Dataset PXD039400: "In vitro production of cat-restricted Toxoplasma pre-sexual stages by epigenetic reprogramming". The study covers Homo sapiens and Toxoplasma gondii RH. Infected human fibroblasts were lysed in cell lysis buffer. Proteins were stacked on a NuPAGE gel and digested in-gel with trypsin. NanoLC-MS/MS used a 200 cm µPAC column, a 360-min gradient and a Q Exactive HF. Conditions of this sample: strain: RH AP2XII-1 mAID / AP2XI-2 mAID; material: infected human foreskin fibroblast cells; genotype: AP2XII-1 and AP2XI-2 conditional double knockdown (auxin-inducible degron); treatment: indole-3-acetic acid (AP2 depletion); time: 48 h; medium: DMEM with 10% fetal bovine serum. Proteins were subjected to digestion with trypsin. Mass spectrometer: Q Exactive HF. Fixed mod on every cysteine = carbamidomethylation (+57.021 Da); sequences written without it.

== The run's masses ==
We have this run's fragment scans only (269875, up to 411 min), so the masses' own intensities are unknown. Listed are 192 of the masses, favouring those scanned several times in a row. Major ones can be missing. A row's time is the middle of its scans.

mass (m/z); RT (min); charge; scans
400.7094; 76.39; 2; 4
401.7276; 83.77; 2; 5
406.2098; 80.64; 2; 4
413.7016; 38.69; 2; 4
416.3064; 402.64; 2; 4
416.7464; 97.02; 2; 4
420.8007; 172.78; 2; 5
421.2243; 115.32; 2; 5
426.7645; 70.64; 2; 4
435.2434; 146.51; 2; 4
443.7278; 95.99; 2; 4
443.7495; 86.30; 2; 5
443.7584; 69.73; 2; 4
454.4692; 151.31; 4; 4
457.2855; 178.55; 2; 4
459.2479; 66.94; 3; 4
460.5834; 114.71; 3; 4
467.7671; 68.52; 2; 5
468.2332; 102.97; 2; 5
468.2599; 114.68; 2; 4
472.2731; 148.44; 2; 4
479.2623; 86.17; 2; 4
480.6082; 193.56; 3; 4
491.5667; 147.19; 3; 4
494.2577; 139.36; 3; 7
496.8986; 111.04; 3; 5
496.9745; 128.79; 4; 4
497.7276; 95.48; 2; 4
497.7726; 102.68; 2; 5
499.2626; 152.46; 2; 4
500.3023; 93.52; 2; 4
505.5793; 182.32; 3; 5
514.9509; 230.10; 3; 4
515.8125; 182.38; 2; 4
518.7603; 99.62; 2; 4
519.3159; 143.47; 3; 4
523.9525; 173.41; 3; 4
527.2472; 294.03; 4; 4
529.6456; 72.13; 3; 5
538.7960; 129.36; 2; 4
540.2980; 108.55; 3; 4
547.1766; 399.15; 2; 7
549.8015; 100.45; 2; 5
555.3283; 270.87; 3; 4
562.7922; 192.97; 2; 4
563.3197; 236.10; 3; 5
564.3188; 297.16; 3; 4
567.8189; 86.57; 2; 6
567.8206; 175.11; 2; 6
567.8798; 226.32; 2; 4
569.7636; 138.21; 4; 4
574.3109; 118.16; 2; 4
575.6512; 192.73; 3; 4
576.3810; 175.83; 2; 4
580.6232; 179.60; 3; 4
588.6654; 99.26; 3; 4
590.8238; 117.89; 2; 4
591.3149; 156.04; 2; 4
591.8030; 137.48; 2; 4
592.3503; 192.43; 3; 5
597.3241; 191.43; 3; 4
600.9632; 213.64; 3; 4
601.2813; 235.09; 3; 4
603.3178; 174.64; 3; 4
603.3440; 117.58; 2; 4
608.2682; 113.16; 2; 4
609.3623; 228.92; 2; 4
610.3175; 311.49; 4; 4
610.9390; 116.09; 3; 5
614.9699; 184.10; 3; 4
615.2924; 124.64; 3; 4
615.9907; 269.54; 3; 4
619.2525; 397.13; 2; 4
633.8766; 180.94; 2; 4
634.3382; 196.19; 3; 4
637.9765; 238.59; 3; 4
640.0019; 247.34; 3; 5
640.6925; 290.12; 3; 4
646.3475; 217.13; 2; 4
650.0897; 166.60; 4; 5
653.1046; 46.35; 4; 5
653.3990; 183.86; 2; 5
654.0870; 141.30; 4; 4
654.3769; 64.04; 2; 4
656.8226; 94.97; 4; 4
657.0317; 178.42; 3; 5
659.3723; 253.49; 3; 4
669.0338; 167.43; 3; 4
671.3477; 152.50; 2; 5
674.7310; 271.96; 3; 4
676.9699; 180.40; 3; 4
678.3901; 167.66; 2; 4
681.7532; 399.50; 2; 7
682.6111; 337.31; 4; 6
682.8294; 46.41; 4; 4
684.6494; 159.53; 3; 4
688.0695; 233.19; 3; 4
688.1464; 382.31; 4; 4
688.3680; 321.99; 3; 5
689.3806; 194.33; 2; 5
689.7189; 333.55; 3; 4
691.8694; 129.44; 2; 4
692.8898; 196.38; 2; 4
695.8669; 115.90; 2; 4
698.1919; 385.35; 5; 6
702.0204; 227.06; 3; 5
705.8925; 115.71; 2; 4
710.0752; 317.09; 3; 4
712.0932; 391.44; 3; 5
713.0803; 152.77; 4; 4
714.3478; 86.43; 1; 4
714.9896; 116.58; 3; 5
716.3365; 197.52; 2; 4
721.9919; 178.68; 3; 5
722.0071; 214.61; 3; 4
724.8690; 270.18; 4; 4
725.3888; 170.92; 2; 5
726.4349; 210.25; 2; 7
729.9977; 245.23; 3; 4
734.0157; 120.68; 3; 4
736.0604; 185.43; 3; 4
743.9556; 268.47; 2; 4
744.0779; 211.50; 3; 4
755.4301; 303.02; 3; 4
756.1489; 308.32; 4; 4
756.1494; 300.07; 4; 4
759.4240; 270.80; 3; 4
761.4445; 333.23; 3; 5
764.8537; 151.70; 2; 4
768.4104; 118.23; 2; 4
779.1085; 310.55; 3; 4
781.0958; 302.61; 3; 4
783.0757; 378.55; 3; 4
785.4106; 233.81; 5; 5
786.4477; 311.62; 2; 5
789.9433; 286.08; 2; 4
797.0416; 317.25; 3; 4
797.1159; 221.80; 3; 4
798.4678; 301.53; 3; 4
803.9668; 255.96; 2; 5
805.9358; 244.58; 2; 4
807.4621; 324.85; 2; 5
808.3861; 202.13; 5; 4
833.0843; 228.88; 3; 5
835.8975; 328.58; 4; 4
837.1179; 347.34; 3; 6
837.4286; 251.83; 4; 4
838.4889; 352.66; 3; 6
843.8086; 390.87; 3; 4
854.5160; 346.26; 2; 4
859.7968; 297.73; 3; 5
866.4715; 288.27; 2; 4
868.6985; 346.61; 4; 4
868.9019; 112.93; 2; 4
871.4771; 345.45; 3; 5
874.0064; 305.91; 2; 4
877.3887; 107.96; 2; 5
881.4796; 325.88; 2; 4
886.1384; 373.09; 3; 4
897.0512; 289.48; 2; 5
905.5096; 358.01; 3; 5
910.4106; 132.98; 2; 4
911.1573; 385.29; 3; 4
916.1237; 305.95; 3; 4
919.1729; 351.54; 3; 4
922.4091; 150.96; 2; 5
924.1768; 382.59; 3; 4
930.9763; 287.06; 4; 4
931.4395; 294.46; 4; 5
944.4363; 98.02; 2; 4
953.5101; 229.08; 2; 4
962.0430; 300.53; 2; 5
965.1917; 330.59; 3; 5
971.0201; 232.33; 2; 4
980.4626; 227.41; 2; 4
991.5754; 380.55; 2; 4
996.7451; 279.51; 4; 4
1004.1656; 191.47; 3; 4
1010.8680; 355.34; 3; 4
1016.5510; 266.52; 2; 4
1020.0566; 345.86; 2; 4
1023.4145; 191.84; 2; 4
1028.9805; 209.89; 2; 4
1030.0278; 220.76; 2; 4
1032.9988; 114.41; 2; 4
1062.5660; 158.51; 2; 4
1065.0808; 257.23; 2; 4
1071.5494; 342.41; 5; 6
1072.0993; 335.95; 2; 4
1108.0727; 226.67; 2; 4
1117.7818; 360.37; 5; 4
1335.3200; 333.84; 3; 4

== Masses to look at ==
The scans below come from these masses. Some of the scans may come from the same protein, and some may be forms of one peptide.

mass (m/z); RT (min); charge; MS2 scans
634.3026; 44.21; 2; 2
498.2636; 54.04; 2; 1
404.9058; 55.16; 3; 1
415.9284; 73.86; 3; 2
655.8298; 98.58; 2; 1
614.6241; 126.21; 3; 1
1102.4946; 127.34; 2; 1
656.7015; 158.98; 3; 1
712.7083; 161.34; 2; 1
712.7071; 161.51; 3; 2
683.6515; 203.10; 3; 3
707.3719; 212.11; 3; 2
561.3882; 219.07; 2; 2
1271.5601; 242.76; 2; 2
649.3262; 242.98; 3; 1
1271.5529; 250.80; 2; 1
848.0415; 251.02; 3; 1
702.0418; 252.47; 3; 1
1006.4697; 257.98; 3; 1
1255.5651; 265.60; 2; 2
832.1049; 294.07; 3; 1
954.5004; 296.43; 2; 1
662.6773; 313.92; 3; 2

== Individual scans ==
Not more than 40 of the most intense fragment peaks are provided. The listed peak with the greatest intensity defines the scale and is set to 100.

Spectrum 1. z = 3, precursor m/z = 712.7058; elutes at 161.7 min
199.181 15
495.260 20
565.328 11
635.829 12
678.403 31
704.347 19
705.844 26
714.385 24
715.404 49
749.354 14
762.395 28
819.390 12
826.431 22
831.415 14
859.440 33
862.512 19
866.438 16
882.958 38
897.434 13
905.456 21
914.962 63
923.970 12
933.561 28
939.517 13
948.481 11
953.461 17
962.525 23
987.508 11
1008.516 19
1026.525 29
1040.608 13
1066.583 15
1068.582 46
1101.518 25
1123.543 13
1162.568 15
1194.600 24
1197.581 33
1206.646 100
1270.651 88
Identified fragments: 199.181 (a2); 565.328 (y5); 635.829 (y11(2+)); 704.347 (y12(2+)); 866.438 (b7); 962.525 (y9-CH4SO); 1008.516 (y9-H2O); 1026.525 (y9); 1194.600 (b10-NH3); 1206.646 (y11-CH4SO); 1270.651 (y11)
First choice: ILQM(ox)INHPFTVNM(ox)LGTFK
Probability correct: 60%
Alternative assignments: another sequence or form, probability 40%

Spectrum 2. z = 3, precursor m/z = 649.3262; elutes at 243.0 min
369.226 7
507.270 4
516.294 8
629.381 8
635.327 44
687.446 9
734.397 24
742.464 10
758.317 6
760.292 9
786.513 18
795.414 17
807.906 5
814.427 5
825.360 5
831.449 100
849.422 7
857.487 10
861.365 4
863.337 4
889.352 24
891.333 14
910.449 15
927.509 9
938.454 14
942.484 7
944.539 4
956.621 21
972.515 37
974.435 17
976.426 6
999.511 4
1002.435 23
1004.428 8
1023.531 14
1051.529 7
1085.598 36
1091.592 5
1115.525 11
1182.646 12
Identified fragments: 507.270 (y4); 635.327 (y6); 734.397 (y7); 758.317 (b6); 807.906 (y14(2+)); 814.427 (y8-NH3); 825.360 (b7-CH4SO); 831.449 (y8); 861.365 (a7); 889.352 (b7); 927.509 (y9-NH3); 944.539 (y9); 1002.435 (b8); 1051.529 (b9-CH4SO); 1115.525 (b9)
First choice: LAM(ox)QEFMILPVGAANFR with a sodium ion in place of a proton (+21.982 Da) (unlocalised)
Probability correct: 85%
Alternative assignments: another sequence or form, probability 15%

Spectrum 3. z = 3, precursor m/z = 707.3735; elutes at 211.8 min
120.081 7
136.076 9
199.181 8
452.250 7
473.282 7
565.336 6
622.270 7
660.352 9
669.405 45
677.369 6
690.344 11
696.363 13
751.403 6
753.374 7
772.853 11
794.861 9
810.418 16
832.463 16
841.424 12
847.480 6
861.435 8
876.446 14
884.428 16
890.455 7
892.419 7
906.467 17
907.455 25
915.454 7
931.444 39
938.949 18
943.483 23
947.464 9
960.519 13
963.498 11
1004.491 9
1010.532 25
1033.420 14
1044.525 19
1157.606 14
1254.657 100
Identified fragments: 120.081 (imm. F); 199.181 (a2); 452.250 (y4); 565.336 (y5); 696.363 (y6); 753.374 (y13(2+)); 810.418 (y7); 938.949 (y16-NH3(2+)); 947.464 (y16(2+)); 963.498 (b8); 1010.532 (y9); 1157.606 (y10); 1254.657 (y11)
First choice: ILQM(ox)INHPFTVNMLGTFK
Probability correct: 99%

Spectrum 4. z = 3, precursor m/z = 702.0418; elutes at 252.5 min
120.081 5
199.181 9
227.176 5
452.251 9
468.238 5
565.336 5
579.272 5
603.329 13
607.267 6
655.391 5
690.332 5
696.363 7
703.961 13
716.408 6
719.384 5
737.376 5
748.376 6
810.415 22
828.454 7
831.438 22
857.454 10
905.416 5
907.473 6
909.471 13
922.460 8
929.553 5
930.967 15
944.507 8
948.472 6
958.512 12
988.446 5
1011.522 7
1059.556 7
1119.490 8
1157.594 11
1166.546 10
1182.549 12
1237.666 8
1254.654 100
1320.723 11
Compared with scan 3, this peptide measures about 16.00 Da lighter. The peaks in common include scan 3's y4, y5, y6, y7, y10 and y11.
Identified fragments: 120.081 (imm. F); 199.181 (a2); 227.176 (b2); 452.251 (y4); 565.336 (y5); 696.363 (y6); 810.415 (y7); 909.471 (y8); 930.967 (y16-NH3(2+)); 1157.594 (y10); 1254.654 (y11)
First choice: ILQMINHPFTVNMLGTFK
Probability correct: 90%

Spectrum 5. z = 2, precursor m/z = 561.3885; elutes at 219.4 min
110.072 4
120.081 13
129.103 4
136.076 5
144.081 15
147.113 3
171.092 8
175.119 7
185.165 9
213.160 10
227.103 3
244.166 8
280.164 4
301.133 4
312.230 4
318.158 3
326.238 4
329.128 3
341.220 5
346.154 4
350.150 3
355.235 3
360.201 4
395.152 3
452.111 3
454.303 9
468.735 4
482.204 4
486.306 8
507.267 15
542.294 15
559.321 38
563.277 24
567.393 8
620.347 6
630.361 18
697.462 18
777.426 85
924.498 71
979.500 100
Identified fragments: 129.103 (y1-H2O); 147.113 (y1); 185.165 (a2); 213.160 (b2); 244.166 (y2); 697.462 (y7)
First choice: LVLVVALAVPK
Probability correct: 90%

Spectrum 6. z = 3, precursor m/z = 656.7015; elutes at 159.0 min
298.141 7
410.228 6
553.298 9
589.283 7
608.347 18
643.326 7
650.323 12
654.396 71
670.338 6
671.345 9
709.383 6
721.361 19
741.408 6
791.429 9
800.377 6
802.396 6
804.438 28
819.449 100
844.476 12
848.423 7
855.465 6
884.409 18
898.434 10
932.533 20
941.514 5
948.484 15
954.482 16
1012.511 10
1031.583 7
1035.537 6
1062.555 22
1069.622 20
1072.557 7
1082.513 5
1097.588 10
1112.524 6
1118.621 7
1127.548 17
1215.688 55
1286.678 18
Identified fragments: 298.141 (int(PEA)); 410.228 (y7(2+)); 553.298 (int(PEALAA)); 608.347 (y11(2+)); 819.449 (y7); 932.533 (y8); 1215.688 (y11)
First choice: ISPEALAAPSVLPAHLPER
Probability correct: 90%

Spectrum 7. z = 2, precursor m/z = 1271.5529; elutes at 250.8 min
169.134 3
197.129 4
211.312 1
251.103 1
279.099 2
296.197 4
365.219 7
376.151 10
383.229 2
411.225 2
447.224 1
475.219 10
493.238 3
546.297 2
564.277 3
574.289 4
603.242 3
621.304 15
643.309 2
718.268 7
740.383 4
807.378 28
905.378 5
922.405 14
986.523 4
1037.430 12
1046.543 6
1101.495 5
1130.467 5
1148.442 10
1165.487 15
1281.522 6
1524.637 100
Identified fragments: 169.134 (int(PV-CO)); 197.129 (int(PV)); 251.103 (a2); 279.099 (b2); 296.197 (int(PVV)); 376.151 (b3); 383.229 (int(PVVS)); 447.224 (a4); 475.219 (b4); 493.238 (y3); 564.277 (y4); 574.289 (b5); 603.242 (int(PFDQD)); 621.304 (y5); 643.309 (b6-H2O); 718.268 (int(PFDQDD)); 807.378 (y6); 905.378 (y7-NH3); 922.405 (y7); 1037.430 (y8); 1165.487 (y9); 1524.637 (y12)
First choice: DYPVVSIEDPFDQDDWGAW(diox)QK
Probability correct: 90%

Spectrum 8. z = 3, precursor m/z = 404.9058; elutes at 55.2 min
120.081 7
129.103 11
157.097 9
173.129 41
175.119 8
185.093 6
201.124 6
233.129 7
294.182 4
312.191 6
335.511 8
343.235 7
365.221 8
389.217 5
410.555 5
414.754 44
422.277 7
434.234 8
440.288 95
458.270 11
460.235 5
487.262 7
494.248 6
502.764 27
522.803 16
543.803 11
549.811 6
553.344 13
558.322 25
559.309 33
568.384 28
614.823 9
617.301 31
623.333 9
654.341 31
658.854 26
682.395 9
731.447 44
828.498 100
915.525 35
Identified fragments: 129.103 (y1-H2O); 157.097 (int(PS-CO)); 173.129 (a2); 185.093 (int(PS)); 201.124 (b2); 294.182 (int(PPV)); 343.235 (y3); 389.217 (int(PYK)); 414.754 (y7(2+)); 422.277 (y4-H2O); 440.288 (y4); 458.270 (y8(2+)); 568.384 (y5); 682.395 (int(PYKPPV)); 731.447 (y6); 828.498 (y7); 915.525 (y8)
First choice: SLPSPYKPPVK
Probability correct: 99%

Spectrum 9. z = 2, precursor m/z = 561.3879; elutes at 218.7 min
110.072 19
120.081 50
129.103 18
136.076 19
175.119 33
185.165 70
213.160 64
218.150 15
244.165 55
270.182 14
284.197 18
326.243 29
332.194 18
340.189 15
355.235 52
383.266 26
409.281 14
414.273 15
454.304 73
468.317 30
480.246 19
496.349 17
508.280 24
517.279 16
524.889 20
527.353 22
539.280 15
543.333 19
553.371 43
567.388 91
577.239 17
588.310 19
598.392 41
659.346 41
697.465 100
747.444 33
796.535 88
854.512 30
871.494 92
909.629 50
Same precursor as scan 5. The peaks in common include scan 5's b2, y2 and y7.
Identified fragments: 129.103 (y1-H2O); 185.165 (a2); 213.160 (b2); 244.165 (y2); 270.182 (int(VVA)); 284.197 (int(VAL)); 326.243 (b3); 355.235 (int(VALA)); 383.266 (int(LVVA)); 414.273 (y4); 527.353 (y5); 598.392 (y6); 697.465 (y7); 796.535 (y8); 909.629 (y9)
First choice: LVLVVALAVPK
Probability correct: 99%

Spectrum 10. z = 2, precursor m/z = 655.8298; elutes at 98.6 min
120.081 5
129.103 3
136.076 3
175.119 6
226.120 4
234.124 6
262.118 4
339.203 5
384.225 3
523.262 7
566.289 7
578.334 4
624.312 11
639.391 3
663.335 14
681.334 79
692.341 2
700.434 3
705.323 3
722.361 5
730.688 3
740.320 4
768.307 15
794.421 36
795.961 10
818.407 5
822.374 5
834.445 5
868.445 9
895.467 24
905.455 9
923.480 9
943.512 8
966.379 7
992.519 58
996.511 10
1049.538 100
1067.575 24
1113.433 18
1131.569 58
Identified fragments: 120.081 (imm. F); 175.119 (y1); 234.124 (a2); 262.118 (b2); 523.262 (y5); 624.312 (y6); 681.334 (y7); 794.421 (y8); 895.467 (y9); 992.519 (y10); 1049.538 (y11)
First choice: NFGPTLGTGSFGR
Probability correct: 99%

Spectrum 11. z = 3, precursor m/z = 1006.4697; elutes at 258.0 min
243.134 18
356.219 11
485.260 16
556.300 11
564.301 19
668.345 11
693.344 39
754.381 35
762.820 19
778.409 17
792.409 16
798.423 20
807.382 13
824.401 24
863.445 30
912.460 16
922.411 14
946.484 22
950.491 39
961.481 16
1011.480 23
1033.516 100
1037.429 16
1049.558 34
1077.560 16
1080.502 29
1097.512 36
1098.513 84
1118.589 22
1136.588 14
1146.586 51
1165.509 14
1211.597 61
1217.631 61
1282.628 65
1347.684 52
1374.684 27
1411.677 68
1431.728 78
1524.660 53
Identified fragments: 754.381 (b6); 762.820 (y12(2+)); 807.382 (y6); 922.411 (y7); 950.491 (b8); 1037.429 (y8); 1049.558 (b9); 1097.512 (b19-NH3(2+)); 1118.589 (b10-H2O); 1136.588 (b10); 1165.509 (y9); 1524.660 (y12)
First choice: SFIKDYPVVSIEDPFDQDDW(diox)GAWQK
Probability correct: 20%
Alternative assignments: SFIKDYPVVSIEDPFDQDDWGAW(diox)QK, probability 20%; another sequence or form, probability 60%

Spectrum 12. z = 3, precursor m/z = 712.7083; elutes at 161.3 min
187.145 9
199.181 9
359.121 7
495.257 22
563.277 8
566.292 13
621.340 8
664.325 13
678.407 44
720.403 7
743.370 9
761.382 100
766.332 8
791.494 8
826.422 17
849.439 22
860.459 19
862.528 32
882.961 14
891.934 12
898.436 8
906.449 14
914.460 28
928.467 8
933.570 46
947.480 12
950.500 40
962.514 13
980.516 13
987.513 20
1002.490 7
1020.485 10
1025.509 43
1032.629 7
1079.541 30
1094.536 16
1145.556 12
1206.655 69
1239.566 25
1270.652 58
Relative to scan 3, this peptide measures about 16.00 Da heavier. Shifted by that mass, divided by the ion's charge: that scan's y7 to 826.422, y11 to 1270.652, y13(2+) to 761.382.
Identified fragments: 199.181 (a2); 761.382 (y13(2+)); 826.422 (y7); 849.439 (b7-NH3); 1206.655 (y11-CH4SO); 1270.652 (y11)
First choice: ILQM(ox)INHPFTVNM(ox)LGTFK
Probability correct: 60%
Alternative assignments: another sequence or form, probability 40%
Likely interfering peptide: ALCETEVFDALR (2+, m/z 712.35): 720.403 (y6); 950.500 (y8); 1079.541 (y9); 1239.566 (y10)

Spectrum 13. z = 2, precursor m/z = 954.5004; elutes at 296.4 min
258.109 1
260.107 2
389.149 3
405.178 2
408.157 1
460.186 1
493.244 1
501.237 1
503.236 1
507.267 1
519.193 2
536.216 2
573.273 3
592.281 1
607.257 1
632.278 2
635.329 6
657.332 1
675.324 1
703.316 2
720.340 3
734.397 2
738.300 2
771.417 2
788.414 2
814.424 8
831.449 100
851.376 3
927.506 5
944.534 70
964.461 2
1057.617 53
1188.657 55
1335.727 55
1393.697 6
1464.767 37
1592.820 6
Compared with scan 2, the neutral mass is about 37.97 Da lighter. Shared peaks include that scan's y4, y6, y7, y8 and y9. Shifted by that mass: that scan's b6 to 720.340, b7 to 851.376, b8 to 964.461.
Identified fragments: 258.109 (int(QE)); 260.107 (int(MQ)); 389.149 (int(MQE)); 405.178 (int(QEF)); 408.157 (int(EFM)); 460.186 (int(AMQE)); 507.267 (y4); 536.216 (int(MQEF)); 573.273 (b5); 635.329 (y6); 703.316 (b6-NH3); 720.340 (b6); 734.397 (y7); 814.424 (y8-NH3); 831.449 (y8); 851.376 (b7); 927.506 (y9-NH3); 944.534 (y9); 964.461 (b8); 1057.617 (y10); 1188.657 (y11); 1335.727 (y12); 1464.767 (y13); 1592.820 (y14)
First choice: LAMQEFMILPVGAANFR
Probability correct: 99%

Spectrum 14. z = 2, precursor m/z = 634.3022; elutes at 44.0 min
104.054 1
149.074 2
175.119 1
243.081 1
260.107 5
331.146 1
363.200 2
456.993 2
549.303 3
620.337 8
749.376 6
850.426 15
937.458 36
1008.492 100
Identified fragments: 104.054 (imm. M); 175.119 (y1); 243.081 (b2-NH3); 260.107 (b2); 331.146 (b3); 363.200 (y3); 549.303 (y5); 620.337 (y6); 749.376 (y7); 850.426 (y8); 937.458 (y9); 1008.492 (y10)
First choice: MQASTEASVSTR
Probability correct: 99%

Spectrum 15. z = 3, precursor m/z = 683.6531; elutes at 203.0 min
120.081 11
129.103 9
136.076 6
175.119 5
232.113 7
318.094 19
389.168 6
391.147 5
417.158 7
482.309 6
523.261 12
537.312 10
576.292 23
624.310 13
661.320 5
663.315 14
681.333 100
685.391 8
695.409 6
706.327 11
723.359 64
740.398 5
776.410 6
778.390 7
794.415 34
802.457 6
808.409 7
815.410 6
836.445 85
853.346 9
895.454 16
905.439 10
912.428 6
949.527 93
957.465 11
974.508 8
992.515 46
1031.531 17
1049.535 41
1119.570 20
Relative to scan 10, the neutral mass is about 738.29 Da heavier. Shared peaks include that scan's y1, y5, y6, y7, y8, y9, y10 and y11.
Identified fragments: 120.081 (imm. F); 175.119 (y1); 232.113 (a2); 391.147 (b3); 523.261 (y5); 624.310 (y6); 663.315 (y7-H2O); 681.333 (y7); 776.410 (y8-H2O); 794.415 (y8); 895.454 (y9); 974.508 (y10-H2O); 992.515 (y10); 1031.531 (y11-H2O); 1049.535 (y11)
First choice: CVMSNFNFGPTLGTGSFGR
Probability correct: 99%

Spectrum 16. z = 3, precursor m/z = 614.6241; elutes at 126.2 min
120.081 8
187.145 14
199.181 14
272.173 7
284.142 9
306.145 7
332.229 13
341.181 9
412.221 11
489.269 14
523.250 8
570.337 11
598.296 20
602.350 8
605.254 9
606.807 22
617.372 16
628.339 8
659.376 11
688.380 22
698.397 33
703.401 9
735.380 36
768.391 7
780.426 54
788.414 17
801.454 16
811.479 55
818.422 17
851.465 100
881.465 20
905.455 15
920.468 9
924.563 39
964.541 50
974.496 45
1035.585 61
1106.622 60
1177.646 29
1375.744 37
Identified fragments: 187.145 (a2); 617.372 (y6); 818.422 (y8-NH3)
First choice: TLM(ox)SHYEEAM(ox)GLSGRK
Probability correct: 40%
Alternative assignments: another sequence or form, probability 60%

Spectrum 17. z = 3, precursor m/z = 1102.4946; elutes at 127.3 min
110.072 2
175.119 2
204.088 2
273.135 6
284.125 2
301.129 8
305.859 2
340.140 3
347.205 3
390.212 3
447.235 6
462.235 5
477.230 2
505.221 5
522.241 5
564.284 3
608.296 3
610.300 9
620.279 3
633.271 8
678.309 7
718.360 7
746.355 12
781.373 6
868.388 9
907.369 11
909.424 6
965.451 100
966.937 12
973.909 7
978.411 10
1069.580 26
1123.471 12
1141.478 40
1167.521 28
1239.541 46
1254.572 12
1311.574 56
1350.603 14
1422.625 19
Identified fragments: no assignments
First choice: no confident match
A peptide near this m/z would explain some peaks: HYGFQLYQSDPSGNYGGWK (2+, m/z 1102.49): 301.129 (b2); 390.212 (y3); 447.235 (y4); 505.221 (b4); 610.300 (y5); 909.424 (b7); 965.451 (y9); 1239.541 (b10)

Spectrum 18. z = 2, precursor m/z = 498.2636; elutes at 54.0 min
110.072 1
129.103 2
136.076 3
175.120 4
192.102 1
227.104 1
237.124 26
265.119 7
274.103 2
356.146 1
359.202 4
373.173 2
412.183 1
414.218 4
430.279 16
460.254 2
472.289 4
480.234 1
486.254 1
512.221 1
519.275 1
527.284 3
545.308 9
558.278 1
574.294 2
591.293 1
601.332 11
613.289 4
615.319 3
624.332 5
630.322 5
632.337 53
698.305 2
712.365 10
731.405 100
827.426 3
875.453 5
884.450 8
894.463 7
Identified fragments: 136.076 (imm. Y); 175.120 (y1); 237.124 (a2); 265.119 (b2); 274.103 (int(SDA)); 373.173 (int(VSDA)); 430.279 (y4); 545.308 (y5); 632.337 (y6); 731.405 (y7); 894.463 (y8)
First choice: TYVSDAIAR
Probability correct: 99%

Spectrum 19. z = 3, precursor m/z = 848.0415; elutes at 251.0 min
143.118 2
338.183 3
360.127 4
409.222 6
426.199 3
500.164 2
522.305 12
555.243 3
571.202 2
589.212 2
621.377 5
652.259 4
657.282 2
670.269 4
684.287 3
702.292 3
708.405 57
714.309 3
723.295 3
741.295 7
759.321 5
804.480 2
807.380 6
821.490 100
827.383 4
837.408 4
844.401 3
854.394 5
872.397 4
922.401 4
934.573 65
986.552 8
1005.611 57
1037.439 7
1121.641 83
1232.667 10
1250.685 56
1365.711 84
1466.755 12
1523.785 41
Identified fragments: no assignments
First choice: no confident match

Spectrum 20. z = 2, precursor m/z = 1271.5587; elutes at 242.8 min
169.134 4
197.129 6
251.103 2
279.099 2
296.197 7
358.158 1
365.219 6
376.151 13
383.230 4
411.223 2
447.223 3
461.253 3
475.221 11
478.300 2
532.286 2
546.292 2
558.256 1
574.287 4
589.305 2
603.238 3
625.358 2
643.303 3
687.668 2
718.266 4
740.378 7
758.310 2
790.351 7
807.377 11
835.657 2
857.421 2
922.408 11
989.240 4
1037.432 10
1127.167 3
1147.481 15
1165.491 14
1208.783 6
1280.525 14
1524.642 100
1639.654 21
Same precursor as scan 7, but 8 min earlier. A modification may sit on another residue here, which would move the fragments between the two sites. Shared peaks include scan 7's b3, b4, b5, y6, y7, y8, y9 and y12.
Identified fragments: 169.134 (int(PV-CO)); 197.129 (int(PV)); 251.103 (a2); 279.099 (b2); 296.197 (int(PVV)); 376.151 (b3); 383.230 (int(PVVS)); 447.223 (a4); 461.253 (y3); 475.221 (b4); 532.286 (y4); 546.292 (a5); 574.287 (b5); 589.305 (y5); 603.238 (int(PFDQD)); 625.358 (int(PVVSIE)); 643.303 (b6-H2O); 718.266 (int(PFDQDD)); 790.351 (y6-NH3); 807.377 (y6); 922.408 (y7); 1037.432 (y8); 1147.481 (y9-H2O); 1165.491 (y9); 1280.525 (y10); 1524.642 (y12); 1639.654 (y13)
First choice: DYPVVSIEDPFDQDDW(diox)GAWQK
Probability correct: 90%

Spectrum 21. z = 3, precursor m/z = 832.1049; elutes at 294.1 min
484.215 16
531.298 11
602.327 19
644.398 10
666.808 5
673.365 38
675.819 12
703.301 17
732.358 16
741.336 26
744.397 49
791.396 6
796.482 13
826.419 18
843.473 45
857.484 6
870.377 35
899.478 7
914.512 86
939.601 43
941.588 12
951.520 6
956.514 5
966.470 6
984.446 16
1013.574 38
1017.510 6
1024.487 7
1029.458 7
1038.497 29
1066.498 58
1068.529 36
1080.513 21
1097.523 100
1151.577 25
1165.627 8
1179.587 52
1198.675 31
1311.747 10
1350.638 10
Identified fragments: 484.215 (b10-NH3(2+)); 602.327 (y5); 673.365 (y6); 675.819 (b14-H2O(2+)); 703.301 (b7); 732.358 (b15-H2O(2+)); 744.397 (y7); 826.419 (b17(2+)); 843.473 (y8); 914.512 (y9); 984.446 (b10); 1013.574 (y10); 1097.523 (b11); 1151.577 (b24-H2O(2+)); 1350.638 (b14-H2O)
First choice: DGETGSRPPSLPSSLVAVAAALENR
Probability correct: 90%

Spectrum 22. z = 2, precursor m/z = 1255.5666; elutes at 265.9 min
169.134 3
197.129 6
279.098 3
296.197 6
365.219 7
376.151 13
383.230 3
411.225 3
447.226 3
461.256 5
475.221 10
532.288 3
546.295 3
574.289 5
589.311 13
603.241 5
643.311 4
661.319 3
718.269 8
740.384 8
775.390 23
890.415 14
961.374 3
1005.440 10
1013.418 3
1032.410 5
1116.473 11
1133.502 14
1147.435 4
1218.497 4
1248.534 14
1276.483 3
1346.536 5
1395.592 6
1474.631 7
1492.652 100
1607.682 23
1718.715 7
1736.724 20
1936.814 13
Relative to scan 7, the neutral mass is about 31.97 Da lighter. Shared peaks include scan 7's b2, b3, b4 and b5. Moved by the same mass: that scan's y3 to 461.256, y6 to 775.390, y7 to 890.415, y8 to 1005.440, y9 to 1133.502.
Identified fragments: 169.134 (int(PV-CO)); 197.129 (int(PV)); 279.098 (b2); 296.197 (int(PVV)); 376.151 (b3); 383.230 (int(PVVS)); 447.226 (a4); 461.256 (y3); 475.221 (b4); 532.288 (y4); 546.295 (a5); 574.289 (b5); 589.311 (y5); 603.241 (int(PFDQD)); 643.311 (b6-H2O); 661.319 (b6); 718.269 (int(PFDQDD)); 775.390 (y6); 890.415 (y7); 1005.440 (y8); 1116.473 (y9-NH3); 1133.502 (y9); 1248.534 (y10); 1395.592 (y11); 1474.631 (y12-H2O); 1492.652 (y12); 1607.682 (y13); 1718.715 (b15-NH3); 1736.724 (y14)
First choice: DYPVVSIEDPFDQDDWGAWQK
Probability correct: 99%

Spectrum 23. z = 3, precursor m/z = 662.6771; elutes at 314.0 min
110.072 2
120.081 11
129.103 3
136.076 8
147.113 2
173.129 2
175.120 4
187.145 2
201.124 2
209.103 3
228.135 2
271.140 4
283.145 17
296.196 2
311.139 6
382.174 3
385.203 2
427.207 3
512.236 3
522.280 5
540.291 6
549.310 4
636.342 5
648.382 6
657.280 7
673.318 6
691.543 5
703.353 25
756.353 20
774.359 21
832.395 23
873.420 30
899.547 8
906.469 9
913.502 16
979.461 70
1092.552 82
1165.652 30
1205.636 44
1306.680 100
Identified fragments: 110.072 (imm. H); 120.081 (imm. F); 136.076 (imm. Y); 173.129 (int(VT-CO)); 175.120 (y1); 201.124 (int(VT)); 228.135 (int(QV)); 271.140 (int(AAQ)); 283.145 (a2); 311.139 (b2); 382.174 (b3); 427.207 (y3); 522.280 (y4-H2O); 540.291 (y4); 703.353 (y5); 832.395 (y6); 979.461 (y7); 1092.552 (y8); 1205.636 (y9); 1306.680 (y10)
First choice: FYAAQVTLIFEYLHDR
Probability correct: 99%

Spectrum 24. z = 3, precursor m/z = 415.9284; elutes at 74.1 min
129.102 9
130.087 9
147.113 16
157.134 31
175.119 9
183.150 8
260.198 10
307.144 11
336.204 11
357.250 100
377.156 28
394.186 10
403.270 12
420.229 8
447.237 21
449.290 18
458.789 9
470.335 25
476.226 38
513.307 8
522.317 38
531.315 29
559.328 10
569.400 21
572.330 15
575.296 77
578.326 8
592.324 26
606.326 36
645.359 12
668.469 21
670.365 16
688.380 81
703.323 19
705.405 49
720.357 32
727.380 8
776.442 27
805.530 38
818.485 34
Identified fragments: 129.102 (y1-H2O); 130.087 (y1-NH3); 147.113 (y1); 157.134 (a2); 260.198 (y2); 336.204 (int(HVV)); 357.250 (y3); 394.186 (int(QQH)); 403.270 (y7(2+)); 449.290 (int(HVVI)); 458.789 (y8-NH3(2+)); 470.335 (y4); 569.400 (y5); 668.469 (y6); 776.442 (b7); 805.530 (y7)
First choice: ALQQHVVIPLK
Probability correct: 99%

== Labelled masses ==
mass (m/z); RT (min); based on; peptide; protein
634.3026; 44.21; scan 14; MQASTEASVSTR; Putative transmembrane protein (B9Q0J5)
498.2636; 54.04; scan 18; TYVSDAIAR; Putative transmembrane protein (B9Q0J5)
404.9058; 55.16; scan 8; SLPSPYKPPVK; AGC kinase (B9PMK9)
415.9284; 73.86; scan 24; ALQQHVVIPLK; Putative transmembrane protein (B9Q0J5)
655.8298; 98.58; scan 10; NFGPTLGTGSFGR; AGC kinase (B9PMK9)
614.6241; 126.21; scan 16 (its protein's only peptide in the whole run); TLM(ox)SHYEEAM(ox)GLSGRK (only a guess); NFATC2IP, if the peptide is right (rests on one peptide)
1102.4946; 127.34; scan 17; unknown; -
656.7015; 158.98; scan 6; ISPEALAAPSVLPAHLPER; Endonuclease/exonuclease/phosphatase domain-containing protein (V4ZIW4)
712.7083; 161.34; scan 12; ILQM(ox)INHPFTVNM(ox)LGTFK (uncertain); AGC kinase (B9PMK9), if the peptide is right
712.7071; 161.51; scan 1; ILQM(ox)INHPFTVNM(ox)LGTFK (uncertain); AGC kinase (B9PMK9), if the peptide is right
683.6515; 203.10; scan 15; CVMSNFNFGPTLGTGSFGR; AGC kinase (B9PMK9)
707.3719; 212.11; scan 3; ILQM(ox)INHPFTVNMLGTFK; AGC kinase (B9PMK9)
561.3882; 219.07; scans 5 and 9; LVLVVALAVPK; Putative transmembrane protein (B9Q0J5)
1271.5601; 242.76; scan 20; DYPVVSIEDPFDQDDW(diox)GAWQK; ENO1
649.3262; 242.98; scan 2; LAM(ox)QEFMILPVGAANFR plus a sodium ion in place of a proton (+21.982 Da), site not determined; ENO1
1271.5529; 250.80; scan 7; DYPVVSIEDPFDQDDWGAW(diox)QK; ENO1
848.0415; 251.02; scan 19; unknown; -
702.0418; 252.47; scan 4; ILQMINHPFTVNMLGTFK; AGC kinase (B9PMK9)
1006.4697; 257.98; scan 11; SFIKDYPVVSIEDPFDQDDW(diox)GAWQK (only a guess); ENO1, if the peptide is right
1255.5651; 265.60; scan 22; DYPVVSIEDPFDQDDWGAWQK; ENO1
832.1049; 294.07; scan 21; DGETGSRPPSLPSSLVAVAAALENR; Endonuclease/exonuclease/phosphatase domain-containing protein (V4ZIW4)
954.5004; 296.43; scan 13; LAMQEFMILPVGAANFR; ENO1
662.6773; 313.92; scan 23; FYAAQVTLIFEYLHDR; AGC kinase (B9PMK9)

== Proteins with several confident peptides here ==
- Scans 2, 7, 13, 20 and 22: 2 peptides of Alpha-enolase (ENO1, P06733, Homo sapiens). These scans cover residues 163-179 and 286-306 of its 434 residues. Scan 11 may belong here too.
- Scans 3, 4, 8, 10, 15 and 23: 5 peptides of AGC kinase (BN1205_066990, B9PMK9, Toxoplasma gondii). These scans cover residues 29-47, 87-104, 138-153 and 302-312 of its 343 residues. Scans 1 and 12 may belong here too.
- Scans 5, 9, 14, 18 and 24: 4 peptides of Putative transmembrane protein (BN1205_038120, B9Q0J5, Toxoplasma gondii). These scans cover residues 78-88 and 113-144 of its 147 residues.
- Scans 6 and 21: 2 peptides of Endonuclease/exonuclease/phosphatase domain-containing protein (BN1205_082670, V4ZIW4, Toxoplasma gondii). These scans cover residues 251-275 and 415-433 of its 842 residues.